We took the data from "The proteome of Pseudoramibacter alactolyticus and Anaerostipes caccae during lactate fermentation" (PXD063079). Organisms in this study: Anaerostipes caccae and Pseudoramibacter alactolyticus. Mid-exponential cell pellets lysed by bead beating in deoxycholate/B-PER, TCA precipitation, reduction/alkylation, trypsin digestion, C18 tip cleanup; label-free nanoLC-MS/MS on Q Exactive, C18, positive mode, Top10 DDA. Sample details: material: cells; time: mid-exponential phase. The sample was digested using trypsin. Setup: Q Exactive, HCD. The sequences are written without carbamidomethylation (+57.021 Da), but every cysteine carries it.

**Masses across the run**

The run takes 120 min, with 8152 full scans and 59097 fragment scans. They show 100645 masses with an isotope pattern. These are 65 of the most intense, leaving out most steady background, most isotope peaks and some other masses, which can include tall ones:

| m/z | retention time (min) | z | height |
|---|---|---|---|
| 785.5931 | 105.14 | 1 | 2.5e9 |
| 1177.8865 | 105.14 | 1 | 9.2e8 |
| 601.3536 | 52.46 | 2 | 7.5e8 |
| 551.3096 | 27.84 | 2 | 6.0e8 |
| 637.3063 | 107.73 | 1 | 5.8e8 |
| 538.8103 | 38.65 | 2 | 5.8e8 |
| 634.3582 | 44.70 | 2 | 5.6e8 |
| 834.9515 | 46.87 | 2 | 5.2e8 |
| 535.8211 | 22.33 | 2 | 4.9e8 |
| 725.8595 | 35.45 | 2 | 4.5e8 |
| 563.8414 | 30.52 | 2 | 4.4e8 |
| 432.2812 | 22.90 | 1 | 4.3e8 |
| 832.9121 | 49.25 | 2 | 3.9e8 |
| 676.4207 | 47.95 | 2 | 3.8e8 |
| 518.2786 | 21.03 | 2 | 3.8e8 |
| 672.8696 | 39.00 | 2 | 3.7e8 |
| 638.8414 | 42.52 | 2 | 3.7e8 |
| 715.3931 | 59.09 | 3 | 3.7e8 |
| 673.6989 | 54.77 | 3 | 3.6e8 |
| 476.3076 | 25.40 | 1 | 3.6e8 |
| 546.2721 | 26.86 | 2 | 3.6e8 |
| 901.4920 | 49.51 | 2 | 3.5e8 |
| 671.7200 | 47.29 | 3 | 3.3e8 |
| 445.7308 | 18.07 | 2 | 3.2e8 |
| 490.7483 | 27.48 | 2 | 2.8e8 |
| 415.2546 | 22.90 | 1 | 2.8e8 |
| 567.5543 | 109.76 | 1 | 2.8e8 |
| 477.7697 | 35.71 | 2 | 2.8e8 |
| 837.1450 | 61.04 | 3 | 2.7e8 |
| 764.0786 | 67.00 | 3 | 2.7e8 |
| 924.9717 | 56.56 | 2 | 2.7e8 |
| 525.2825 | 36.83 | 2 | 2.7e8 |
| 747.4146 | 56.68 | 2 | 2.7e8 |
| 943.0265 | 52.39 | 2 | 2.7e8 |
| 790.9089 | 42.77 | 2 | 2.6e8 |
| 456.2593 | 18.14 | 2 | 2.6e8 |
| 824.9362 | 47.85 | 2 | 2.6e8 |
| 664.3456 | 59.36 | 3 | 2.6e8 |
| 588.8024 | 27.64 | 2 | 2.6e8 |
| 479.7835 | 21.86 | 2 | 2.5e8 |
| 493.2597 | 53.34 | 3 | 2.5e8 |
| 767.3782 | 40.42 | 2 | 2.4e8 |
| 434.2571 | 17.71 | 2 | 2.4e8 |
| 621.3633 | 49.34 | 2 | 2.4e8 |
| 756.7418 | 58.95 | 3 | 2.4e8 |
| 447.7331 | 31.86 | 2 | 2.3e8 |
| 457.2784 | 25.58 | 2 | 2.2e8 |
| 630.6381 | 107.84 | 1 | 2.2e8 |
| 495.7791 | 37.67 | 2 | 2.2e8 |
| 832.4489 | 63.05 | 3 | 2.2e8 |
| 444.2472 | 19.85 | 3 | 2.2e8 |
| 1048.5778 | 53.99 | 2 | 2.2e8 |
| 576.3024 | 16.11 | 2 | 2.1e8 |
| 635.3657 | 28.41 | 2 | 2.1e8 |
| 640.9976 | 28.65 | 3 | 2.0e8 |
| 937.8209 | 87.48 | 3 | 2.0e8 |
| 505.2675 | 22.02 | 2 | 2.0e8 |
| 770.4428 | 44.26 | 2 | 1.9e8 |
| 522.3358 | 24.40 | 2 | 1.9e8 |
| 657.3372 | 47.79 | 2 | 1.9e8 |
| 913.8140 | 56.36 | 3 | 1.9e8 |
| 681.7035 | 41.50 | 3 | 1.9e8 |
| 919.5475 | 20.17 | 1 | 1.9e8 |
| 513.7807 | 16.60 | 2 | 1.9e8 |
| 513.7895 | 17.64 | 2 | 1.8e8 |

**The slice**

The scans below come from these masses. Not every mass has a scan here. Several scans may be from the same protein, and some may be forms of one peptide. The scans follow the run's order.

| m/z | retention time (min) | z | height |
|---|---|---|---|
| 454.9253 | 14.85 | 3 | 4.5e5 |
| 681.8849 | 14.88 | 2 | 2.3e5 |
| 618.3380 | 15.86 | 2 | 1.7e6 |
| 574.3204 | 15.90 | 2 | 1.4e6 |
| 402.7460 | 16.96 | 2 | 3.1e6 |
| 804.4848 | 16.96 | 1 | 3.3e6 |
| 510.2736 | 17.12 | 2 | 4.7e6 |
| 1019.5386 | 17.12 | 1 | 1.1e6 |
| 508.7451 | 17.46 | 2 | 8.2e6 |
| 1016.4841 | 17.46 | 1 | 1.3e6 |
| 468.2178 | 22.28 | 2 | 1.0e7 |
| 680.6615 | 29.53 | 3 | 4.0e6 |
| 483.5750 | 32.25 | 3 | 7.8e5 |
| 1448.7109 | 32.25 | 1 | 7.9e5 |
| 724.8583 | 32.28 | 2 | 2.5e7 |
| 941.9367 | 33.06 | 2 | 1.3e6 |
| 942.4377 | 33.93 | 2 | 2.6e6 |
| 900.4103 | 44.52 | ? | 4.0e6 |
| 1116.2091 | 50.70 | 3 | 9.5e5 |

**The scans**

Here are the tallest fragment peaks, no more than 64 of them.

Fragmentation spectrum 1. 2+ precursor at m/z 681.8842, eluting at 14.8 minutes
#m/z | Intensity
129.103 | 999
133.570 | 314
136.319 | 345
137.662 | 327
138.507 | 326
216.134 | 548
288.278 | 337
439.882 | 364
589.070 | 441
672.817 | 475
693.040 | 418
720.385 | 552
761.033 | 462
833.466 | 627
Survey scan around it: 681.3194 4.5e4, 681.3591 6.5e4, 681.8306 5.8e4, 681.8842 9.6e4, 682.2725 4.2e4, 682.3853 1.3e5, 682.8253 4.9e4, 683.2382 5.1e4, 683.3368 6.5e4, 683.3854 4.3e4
Fragment matches: {"y1-H2O": 129.103, "y8": 833.466, "y7": 720.385, "b2": 216.134}
Peptide matches:
1. SKTNVLTASDAKK | 90%
From: Bacterial pre-peptidase domain protein (ANACAC_00641, B0MAR5, Anaerostipes caccae)

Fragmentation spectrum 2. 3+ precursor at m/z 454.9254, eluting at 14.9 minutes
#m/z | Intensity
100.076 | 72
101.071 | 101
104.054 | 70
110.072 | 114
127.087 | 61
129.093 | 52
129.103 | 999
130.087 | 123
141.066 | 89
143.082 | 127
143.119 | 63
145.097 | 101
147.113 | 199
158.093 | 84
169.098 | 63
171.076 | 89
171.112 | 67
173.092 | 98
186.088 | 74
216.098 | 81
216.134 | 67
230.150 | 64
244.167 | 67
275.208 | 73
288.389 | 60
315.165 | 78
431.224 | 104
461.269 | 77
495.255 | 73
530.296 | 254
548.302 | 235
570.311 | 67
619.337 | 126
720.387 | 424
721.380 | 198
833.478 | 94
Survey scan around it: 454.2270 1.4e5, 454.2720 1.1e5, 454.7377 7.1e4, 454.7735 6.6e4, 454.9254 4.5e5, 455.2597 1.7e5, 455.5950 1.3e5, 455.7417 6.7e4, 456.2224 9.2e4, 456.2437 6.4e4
The same neutral mass as scan 1, at another charge and at about the same time. Shared peaks include that scan's b2, y7 and y8.
Fragment matches: {"y1-H2O": 129.103, "y7": 720.387, "b5": 530.296, "y5": 548.302, "y1": 147.113, "y6": 619.337, "y1-NH3": 130.087, "b4": 431.224, "y8": 833.478, "TNV internal": 315.165, "y4": 461.269, "y2": 275.208, "b2": 216.134}
Peptide matches:
1. SKTNVLTASDAKK | 99%
From: Bacterial pre-peptidase domain protein (ANACAC_00641, B0MAR5, Anaerostipes caccae)

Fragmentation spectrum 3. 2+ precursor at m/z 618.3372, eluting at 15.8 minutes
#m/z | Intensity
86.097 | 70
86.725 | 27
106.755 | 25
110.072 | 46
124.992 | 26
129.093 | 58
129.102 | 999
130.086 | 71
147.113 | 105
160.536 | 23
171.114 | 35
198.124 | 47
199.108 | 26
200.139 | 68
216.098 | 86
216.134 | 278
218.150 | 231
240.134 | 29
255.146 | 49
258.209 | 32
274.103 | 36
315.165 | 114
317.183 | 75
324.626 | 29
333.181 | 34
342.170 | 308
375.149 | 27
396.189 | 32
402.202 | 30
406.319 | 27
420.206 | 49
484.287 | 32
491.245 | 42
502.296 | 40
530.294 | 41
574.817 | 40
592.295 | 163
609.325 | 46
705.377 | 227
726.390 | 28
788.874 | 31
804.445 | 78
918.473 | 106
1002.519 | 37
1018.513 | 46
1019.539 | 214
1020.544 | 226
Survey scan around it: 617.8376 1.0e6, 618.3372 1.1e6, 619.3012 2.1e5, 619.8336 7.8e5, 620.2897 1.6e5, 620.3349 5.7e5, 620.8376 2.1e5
Fragment matches: {"y1-H2O": 129.102, "b2": 216.134, "y2": 218.150, "y7": 705.377, "y10 iso1": 1020.544, "y10": 1019.539, "y6": 592.295, "y3-H2O": 315.165, "y1": 147.113, "TN internal": 216.098, "y8": 804.445, "b3": 317.183, "y1-NH3": 130.086, "Imm-L/I": 86.097, "y2-H2O": 200.139, "y4": 420.206, "b2-H2O": 198.124, "precursor-NH3(2+)": 609.325, "y5": 491.245, "b5": 530.294, "a5": 502.296, "y10-NH3": 1002.519, "ASD internal": 274.103, "y3": 333.181, "y4-H2O": 402.202, "TASD internal": 375.149, "b2-NH3": 199.108}
Peptide matches:
1. SKTNVLTASDAK isolated at M+1 | 99%
From: Bacterial pre-peptidase domain protein (ANACAC_00641, B0MAR5, Anaerostipes caccae)

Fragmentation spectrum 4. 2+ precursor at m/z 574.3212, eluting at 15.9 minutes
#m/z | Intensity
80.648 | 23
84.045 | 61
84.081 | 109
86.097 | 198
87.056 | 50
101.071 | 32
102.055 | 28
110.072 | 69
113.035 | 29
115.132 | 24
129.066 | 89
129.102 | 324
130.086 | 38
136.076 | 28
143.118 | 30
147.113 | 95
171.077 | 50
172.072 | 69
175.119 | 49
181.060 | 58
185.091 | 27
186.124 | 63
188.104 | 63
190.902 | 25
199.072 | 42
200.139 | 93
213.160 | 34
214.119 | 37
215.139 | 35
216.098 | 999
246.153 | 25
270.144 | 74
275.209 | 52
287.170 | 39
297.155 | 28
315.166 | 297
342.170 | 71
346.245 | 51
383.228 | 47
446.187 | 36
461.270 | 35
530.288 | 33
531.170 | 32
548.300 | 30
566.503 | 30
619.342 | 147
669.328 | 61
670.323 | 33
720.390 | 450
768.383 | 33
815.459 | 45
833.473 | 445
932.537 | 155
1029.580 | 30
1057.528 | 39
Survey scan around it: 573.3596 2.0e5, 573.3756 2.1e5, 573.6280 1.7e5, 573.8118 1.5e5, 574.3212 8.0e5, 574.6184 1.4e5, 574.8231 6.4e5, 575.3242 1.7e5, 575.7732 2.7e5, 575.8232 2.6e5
Compared with scan 2, this peptide measures about 215.13 Da lighter. Shared peaks include scan 2's y1, y2, y4, y5, y6, y7 and y8. Shifted by that mass: that scan's b4 to 216.098 (b2 here), b5 to 315.166 (b3 here).
Fragment matches: {"b2": 216.098, "y7": 720.390, "y8": 833.473, "y1-H2O": 129.102, "b3": 315.166, "Imm-L/I": 86.097, "y9": 932.537, "y6": 619.342, "Imm-K-NH3": 84.081, "y1": 147.113, "AK internal": 200.139, "NV-CO internal": 186.124, "a2": 188.104, "y2": 275.209, "y3": 346.245, "Imm-N": 87.056, "y8-H2O": 815.459, "b2-NH3": 199.072, "a3": 287.170, "y1-NH3": 130.086, "NV internal": 214.119, "y4": 461.270, "LT internal": 215.139, "VL internal": 213.160, "y5-H2O": 530.288, "y5": 548.300, "b3-H2O": 297.155}
Peptide matches:
1. TNVLTASDAKK | 99%
From: Bacterial pre-peptidase domain protein (ANACAC_00641, B0MAR5, Anaerostipes caccae)

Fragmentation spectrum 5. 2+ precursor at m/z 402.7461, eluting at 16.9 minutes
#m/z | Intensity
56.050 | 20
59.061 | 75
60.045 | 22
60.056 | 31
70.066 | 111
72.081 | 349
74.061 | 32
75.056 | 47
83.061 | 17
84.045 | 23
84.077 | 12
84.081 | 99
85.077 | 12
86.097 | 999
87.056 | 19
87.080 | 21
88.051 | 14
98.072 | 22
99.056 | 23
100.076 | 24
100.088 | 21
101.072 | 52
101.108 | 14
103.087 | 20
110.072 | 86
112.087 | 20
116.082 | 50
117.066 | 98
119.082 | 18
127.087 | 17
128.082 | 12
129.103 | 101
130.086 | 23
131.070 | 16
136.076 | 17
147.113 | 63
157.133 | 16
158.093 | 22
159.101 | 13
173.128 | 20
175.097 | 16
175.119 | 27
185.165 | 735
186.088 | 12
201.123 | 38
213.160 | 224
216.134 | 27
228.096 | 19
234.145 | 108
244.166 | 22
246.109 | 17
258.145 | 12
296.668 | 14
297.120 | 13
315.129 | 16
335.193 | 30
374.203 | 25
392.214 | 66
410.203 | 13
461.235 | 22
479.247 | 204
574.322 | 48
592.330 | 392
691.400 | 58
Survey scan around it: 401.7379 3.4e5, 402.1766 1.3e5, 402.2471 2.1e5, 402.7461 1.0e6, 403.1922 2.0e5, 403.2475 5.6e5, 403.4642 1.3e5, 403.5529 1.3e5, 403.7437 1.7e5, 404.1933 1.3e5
Fragment matches: {"Imm-L/I": 86.097, "a2": 185.165, "y6": 592.330, "Imm-V": 72.081, "b2": 213.160, "y5": 479.247, "y2": 234.145, "y1-H2O": 129.103, "Imm-K-NH3": 84.081, "y4": 392.214, "y1": 147.113, "y7": 691.400, "y6-H2O": 574.322, "IS internal": 201.123, "Imm-T": 74.061, "y3": 335.193, "y2-H2O": 216.134, "y4-H2O": 374.203, "y1-NH3": 130.086, "y5-H2O": 461.235, "Imm-S": 60.045, "IS-CO internal": 173.128, "SGT-H2O internal": 228.096, "SGT internal": 246.109, "y6(2+)": 296.668, "Imm-K": 101.108, "ISG internal": 258.145}
Peptide matches:
1. LVISGTSK | 99%
From: Bacterial pre-peptidase domain protein (ANACAC_00641, B0MAR5, Anaerostipes caccae)

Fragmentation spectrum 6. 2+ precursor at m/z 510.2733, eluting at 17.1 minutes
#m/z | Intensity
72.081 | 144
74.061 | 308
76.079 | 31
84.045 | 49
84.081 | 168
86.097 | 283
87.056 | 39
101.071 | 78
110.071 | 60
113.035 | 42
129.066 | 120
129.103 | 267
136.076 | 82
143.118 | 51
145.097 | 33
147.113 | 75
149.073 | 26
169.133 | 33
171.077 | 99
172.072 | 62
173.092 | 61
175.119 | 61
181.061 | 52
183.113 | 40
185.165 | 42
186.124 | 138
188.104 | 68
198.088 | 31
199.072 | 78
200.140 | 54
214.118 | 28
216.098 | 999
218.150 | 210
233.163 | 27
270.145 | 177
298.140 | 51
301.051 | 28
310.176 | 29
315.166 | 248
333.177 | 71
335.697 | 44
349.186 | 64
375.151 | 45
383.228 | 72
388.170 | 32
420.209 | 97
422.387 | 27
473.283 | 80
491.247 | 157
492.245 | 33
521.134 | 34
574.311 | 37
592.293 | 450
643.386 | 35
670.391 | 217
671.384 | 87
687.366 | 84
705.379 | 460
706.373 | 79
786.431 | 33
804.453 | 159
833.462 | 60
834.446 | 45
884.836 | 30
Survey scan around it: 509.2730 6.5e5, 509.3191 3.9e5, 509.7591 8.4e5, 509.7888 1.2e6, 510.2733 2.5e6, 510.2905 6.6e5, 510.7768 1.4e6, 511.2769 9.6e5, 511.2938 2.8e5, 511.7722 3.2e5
Compared with scan 4, the neutral mass is about 128.10 Da lighter. Recurring here: scan 4's b2, b3 and y1. Shifted by that mass: that scan's y3 to 218.150 (y2 here), y4 to 333.177 (y3 here), y5 to 420.209 (y4 here), y6 to 491.247 (y5 here), y7 to 592.293 (y6 here).
Fragment matches: {"b2": 216.098, "y7": 705.379, "y6": 592.293, "a1": 74.061, "Imm-L/I": 86.097, "y1-H2O": 129.103, "b3": 315.166, "y2": 218.150, "Imm-K-NH3": 84.081, "y8": 804.453, "y5": 491.247, "Imm-V": 72.081, "NV-CO internal": 186.124, "y4": 420.209, "b7": 687.366, "b2-NH3": 199.072, "y1": 147.113, "y3": 333.177, "a2": 188.104, "TA internal": 173.092, "y2-H2O": 200.140, "b3-NH3": 298.140, "TASD internal": 375.151, "Imm-N": 87.056, "y8-H2O": 786.431, "TA-CO internal": 145.097, "b2-H2O": 198.088, "NV internal": 214.118}
Peptide matches:
1. TNVLTASDAK | 99%
From: Bacterial pre-peptidase domain protein (ANACAC_00641, B0MAR5, Anaerostipes caccae)

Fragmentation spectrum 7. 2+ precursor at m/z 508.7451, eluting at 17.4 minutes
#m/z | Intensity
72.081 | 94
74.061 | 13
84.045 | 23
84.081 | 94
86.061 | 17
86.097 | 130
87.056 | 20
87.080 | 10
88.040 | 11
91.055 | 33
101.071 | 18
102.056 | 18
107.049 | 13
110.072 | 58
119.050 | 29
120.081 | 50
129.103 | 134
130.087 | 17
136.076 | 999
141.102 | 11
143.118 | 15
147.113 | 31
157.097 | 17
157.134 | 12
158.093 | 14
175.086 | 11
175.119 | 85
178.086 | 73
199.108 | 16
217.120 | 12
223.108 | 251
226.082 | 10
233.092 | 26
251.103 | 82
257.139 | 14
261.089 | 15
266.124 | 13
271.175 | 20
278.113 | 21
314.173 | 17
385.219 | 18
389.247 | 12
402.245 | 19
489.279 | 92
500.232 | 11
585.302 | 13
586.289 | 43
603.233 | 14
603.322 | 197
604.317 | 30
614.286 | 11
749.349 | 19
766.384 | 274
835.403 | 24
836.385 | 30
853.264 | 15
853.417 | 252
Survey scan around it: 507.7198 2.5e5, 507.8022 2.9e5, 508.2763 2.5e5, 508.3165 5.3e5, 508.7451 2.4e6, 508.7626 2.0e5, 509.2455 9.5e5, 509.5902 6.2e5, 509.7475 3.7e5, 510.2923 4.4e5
Fragment matches: {"Imm-Y": 136.076, "y6": 766.384, "y7": 853.417, "a2": 223.108, "y5": 603.322, "Imm-L/I": 86.097, "y4": 489.279, "y1": 175.119, "b2": 251.103, "y5-NH3": 586.289, "y7-NH3": 836.385, "b2-H2O": 233.092, "y7-H2O": 835.403, "YN internal": 278.113, "Imm-N": 87.056, "y2-NH3": 271.175, "y3": 402.245, "y3-NH3": 385.219, "y1-NH3": 158.093, "precursor-NH3(2+)": 500.232}
Peptide matches:
1. YSYNSNIR | 99%
From: Bacterial pre-peptidase domain protein (ANACAC_00641, B0MAR5, Anaerostipes caccae)

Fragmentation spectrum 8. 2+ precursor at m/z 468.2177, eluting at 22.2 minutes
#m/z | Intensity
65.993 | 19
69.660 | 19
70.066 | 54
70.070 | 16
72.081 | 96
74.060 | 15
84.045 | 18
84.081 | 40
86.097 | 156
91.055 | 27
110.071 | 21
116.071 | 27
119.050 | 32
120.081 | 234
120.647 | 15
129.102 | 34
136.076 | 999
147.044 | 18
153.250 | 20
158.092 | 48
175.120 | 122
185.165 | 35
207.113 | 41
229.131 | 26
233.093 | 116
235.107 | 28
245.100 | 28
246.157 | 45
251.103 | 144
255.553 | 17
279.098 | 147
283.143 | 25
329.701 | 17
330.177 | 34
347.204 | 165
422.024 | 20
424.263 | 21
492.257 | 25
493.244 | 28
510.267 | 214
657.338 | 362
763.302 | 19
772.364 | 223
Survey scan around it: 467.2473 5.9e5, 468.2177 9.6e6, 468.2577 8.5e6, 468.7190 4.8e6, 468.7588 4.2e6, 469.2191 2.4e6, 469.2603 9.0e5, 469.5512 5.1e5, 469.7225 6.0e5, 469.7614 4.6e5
Fragment matches: {"Imm-Y": 136.076, "y5": 657.338, "Imm-F": 120.081, "y6": 772.364, "y4": 510.267, "y3": 347.204, "b2": 279.098, "a2": 251.103, "y1": 175.120, "y1-NH3": 158.092, "y2": 246.157, "y3-NH3": 330.177, "y4-NH3": 493.244, "y2-NH3": 229.131, "y4-H2O": 492.257, "Imm-T": 74.060}
Peptide matches:
1. YDFYTAR | 99%
From: Bacterial pre-peptidase domain protein (ANACAC_00641, B0MAR5, Anaerostipes caccae)

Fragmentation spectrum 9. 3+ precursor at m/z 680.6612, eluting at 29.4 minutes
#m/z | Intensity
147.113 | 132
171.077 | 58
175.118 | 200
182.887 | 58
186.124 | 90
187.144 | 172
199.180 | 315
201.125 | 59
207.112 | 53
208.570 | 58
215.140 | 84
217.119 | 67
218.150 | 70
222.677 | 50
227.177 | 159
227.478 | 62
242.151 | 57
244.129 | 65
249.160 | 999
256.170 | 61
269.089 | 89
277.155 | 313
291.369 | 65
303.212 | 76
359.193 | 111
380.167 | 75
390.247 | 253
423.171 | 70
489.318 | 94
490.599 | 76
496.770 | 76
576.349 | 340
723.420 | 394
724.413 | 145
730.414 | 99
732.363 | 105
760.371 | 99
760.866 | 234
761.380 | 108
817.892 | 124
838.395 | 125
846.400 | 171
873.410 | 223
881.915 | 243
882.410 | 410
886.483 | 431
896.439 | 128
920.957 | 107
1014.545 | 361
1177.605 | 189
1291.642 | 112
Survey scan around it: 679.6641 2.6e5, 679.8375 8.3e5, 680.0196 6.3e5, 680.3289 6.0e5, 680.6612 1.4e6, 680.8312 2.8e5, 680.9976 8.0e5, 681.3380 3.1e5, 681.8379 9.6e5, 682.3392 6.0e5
Fragment matches: {"a2": 249.160, "y7": 886.483, "y16(2+) iso1": 882.410, "y6": 723.420, "y8": 1014.545, "y5": 576.349, "b2": 277.155, "y3": 390.247, "y16(2+)": 881.915, "y16-NH3(2+)": 873.410, "y1": 175.118, "y9": 1177.605, "y15(2+)": 846.400, "y14(2+)": 817.892, "y10": 1291.642, "y13(2+)": 760.371, "y4": 489.318, "y2": 303.212, "IAG internal": 242.151}
Peptide matches:
1. YIAGN[Deamidated]GGNNYQYFSVSKR isolated at M+1 | 50%
2. YIAGNGGN[Deamidated]NYQYFSVSKR isolated at M+1 | 30%
3. YIAGNGGNN[Deamidated]YQYFSVSKR isolated at M+1 | 5%
From: Bacterial pre-peptidase domain protein (ANACAC_00641, B0MAR5, Anaerostipes caccae)

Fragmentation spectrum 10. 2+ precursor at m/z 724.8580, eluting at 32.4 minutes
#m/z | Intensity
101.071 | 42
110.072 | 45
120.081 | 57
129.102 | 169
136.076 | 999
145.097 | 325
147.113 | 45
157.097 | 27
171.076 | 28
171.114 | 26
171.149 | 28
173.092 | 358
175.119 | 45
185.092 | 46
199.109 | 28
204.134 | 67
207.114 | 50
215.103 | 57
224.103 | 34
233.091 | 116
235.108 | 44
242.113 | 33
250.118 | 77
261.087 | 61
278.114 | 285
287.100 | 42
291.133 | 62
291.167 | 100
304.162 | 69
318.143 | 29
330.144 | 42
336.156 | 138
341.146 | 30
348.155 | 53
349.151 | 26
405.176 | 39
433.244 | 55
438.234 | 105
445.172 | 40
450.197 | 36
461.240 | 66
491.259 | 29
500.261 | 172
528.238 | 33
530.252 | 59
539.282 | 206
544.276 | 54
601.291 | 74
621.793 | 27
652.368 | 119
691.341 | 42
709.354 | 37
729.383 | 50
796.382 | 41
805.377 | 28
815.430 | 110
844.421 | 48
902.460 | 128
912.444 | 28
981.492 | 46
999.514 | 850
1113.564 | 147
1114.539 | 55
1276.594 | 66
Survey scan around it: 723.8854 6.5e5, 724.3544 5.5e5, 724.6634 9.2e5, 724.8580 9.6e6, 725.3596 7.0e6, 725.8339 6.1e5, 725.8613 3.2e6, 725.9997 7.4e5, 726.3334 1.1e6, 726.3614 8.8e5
Fragment matches: {"Imm-Y": 136.076, "y9": 999.514, "b2": 173.092, "a2": 145.097, "YN internal": 278.114, "y5": 539.282, "y9(2+)": 500.261, "y1-H2O": 129.102, "y10": 1113.564, "b3": 336.156, "y8": 902.460, "y6": 652.368, "y7": 815.430, "y4": 438.234, "y3": 291.167, "YN-CO internal": 250.118, "y2": 204.134, "PSYI internal": 461.240, "Imm-F": 120.081, "PSY internal": 348.155, "AY-CO internal": 207.114, "PS internal": 185.092, "y1": 147.113, "AY internal": 235.108, "PSY-H2O internal": 330.144, "PSYITF internal": 709.354, "b4": 450.197, "y9-H2O(2+)": 491.259, "b3-H2O": 318.143, "PS-CO internal": 157.097, "AYN internal": 349.151}
Peptide matches:
1. TAYNPSYITFSGK | 99%
From: Bacterial pre-peptidase domain protein (ANACAC_00641, B0MAR5, Anaerostipes caccae)

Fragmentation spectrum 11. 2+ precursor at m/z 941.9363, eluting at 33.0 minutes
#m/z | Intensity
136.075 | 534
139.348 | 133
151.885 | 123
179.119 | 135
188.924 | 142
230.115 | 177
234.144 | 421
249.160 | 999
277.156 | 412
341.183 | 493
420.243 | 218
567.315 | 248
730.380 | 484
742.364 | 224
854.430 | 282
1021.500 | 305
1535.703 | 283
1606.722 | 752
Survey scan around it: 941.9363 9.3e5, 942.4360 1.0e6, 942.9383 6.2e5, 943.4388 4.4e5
Fragment matches: {"a2": 249.160, "y15": 1606.722, "Imm-Y": 136.075, "y6": 730.380, "y2": 234.144, "b2": 277.156, "y8": 1021.500, "y14": 1535.703, "y5": 567.315, "y4": 420.243}
Peptide matches:
1. YIAGN[Deamidated]GGNNYQYFSVSK | 70%
2. YIAGNGGNN[Deamidated]YQYFSVSK | 10%
3. YIAGNGGN[Deamidated]NYQYFSVSK | 5%
From: Bacterial pre-peptidase domain protein (ANACAC_00641, B0MAR5, Anaerostipes caccae)

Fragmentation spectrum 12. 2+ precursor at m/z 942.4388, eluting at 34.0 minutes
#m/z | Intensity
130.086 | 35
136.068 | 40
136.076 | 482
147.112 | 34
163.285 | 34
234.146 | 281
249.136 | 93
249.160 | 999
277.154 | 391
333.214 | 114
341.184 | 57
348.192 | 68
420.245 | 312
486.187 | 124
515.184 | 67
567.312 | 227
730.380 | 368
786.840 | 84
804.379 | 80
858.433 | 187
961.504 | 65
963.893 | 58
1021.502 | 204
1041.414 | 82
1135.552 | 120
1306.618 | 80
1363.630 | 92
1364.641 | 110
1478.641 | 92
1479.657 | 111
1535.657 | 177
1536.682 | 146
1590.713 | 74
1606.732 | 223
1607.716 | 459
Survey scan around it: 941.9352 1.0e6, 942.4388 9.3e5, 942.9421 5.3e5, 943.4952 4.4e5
Fragment matches: {"a2": 249.160, "Imm-Y": 136.076, "b2": 277.154, "y6": 730.380, "y4": 420.245, "y2": 234.146, "y5": 567.312, "y15": 1606.732, "y8": 1021.502, "y7": 858.433, "y14": 1535.657, "y9": 1135.552, "y3": 333.214, "y13 iso1": 1479.657, "y12 iso1": 1364.641, "y13": 1478.641, "y12": 1363.630, "y11": 1306.618, "b3": 348.192, "y1-NH3": 130.086, "y1": 147.112}
Peptide matches:
1. YIAGN[Deamidated]GGNNYQYFSVSK isolated at M+1 | 90%
From: Bacterial pre-peptidase domain protein (ANACAC_00641, B0MAR5, Anaerostipes caccae)

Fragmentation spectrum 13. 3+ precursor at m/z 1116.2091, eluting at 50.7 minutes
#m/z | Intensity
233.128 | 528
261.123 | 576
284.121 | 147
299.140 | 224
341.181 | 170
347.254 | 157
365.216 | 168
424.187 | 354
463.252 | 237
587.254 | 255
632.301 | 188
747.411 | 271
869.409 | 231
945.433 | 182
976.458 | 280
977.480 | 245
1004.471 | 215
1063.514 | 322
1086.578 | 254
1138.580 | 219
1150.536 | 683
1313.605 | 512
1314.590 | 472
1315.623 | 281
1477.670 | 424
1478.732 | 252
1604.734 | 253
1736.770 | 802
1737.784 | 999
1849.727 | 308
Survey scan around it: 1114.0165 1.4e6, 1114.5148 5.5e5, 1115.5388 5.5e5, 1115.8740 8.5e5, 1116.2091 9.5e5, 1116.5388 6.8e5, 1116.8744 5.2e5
Fragment matches: {"y16 iso1": 1737.784, "y16": 1736.770, "y12": 1150.536, "y13": 1313.605, "PYY internal": 424.187, "y11": 1063.514, "y10": 976.458, "y8": 747.411, "PYYY internal": 587.254, "b15-NH3": 1478.732, "y5": 463.252, "PYNSAV internal": 632.301}
Peptide matches:
1. LTVSAPYNSAVATGYLPYYYSSDNGNLSGTAK isolated at M+2 | 60%
From: Bacterial pre-peptidase domain protein (ANACAC_00641, B0MAR5, Anaerostipes caccae), if the peptide is right

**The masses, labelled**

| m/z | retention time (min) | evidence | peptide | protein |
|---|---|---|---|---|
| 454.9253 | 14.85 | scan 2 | SKTNVLTASDAKK | Bacterial pre-peptidase domain protein (B0MAR5) |
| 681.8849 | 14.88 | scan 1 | SKTNVLTASDAKK | Bacterial pre-peptidase domain protein (B0MAR5) |
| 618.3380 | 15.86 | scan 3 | SKTNVLTASDAK isolated at M+1 | Bacterial pre-peptidase domain protein (B0MAR5) |
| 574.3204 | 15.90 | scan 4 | TNVLTASDAKK | Bacterial pre-peptidase domain protein (B0MAR5) |
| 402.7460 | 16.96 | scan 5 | LVISGTSK | Bacterial pre-peptidase domain protein (B0MAR5) |
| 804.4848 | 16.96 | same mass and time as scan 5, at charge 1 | LVISGTSK | Bacterial pre-peptidase domain protein (B0MAR5) |
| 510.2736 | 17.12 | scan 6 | TNVLTASDAK | Bacterial pre-peptidase domain protein (B0MAR5) |
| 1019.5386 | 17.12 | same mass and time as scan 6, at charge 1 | TNVLTASDAK | Bacterial pre-peptidase domain protein (B0MAR5) |
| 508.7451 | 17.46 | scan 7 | YSYNSNIR | Bacterial pre-peptidase domain protein (B0MAR5) |
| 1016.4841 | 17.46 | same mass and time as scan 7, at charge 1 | YSYNSNIR | Bacterial pre-peptidase domain protein (B0MAR5) |
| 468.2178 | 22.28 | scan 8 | YDFYTAR | Bacterial pre-peptidase domain protein (B0MAR5) |
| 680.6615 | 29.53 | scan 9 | YIAGN[Deamidated]GGNNYQYFSVSKR isolated at M+1 (uncertain) | Bacterial pre-peptidase domain protein (B0MAR5) |
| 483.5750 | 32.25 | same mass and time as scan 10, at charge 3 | TAYNPSYITFSGK | Bacterial pre-peptidase domain protein (B0MAR5) |
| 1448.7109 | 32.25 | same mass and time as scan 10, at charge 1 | TAYNPSYITFSGK | Bacterial pre-peptidase domain protein (B0MAR5) |
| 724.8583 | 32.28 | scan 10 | TAYNPSYITFSGK | Bacterial pre-peptidase domain protein (B0MAR5) |
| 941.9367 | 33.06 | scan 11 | YIAGN[Deamidated]GGNNYQYFSVSK (uncertain) | Bacterial pre-peptidase domain protein (B0MAR5) |
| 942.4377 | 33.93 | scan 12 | YIAGN[Deamidated]GGNNYQYFSVSK isolated at M+1 | Bacterial pre-peptidase domain protein (B0MAR5) |
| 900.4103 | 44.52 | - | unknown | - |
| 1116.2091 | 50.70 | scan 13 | LTVSAPYNSAVATGYLPYYYSSDNGNLSGTAK isolated at M+2 (uncertain) | Bacterial pre-peptidase domain protein (B0MAR5), if the peptide is right |

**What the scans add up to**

- Scans 1, 2, 3, 4, 5, 6, 7, 8, 9, 10, 11 and 12: 10 peptides of Bacterial pre-peptidase domain protein (ANACAC_00641, B0MAR5, Anaerostipes caccae). These scans cover residues 215-232, 267-274, 286-300, 325-337 and 380-392 of its 419 residues. Scan 13 may belong here too.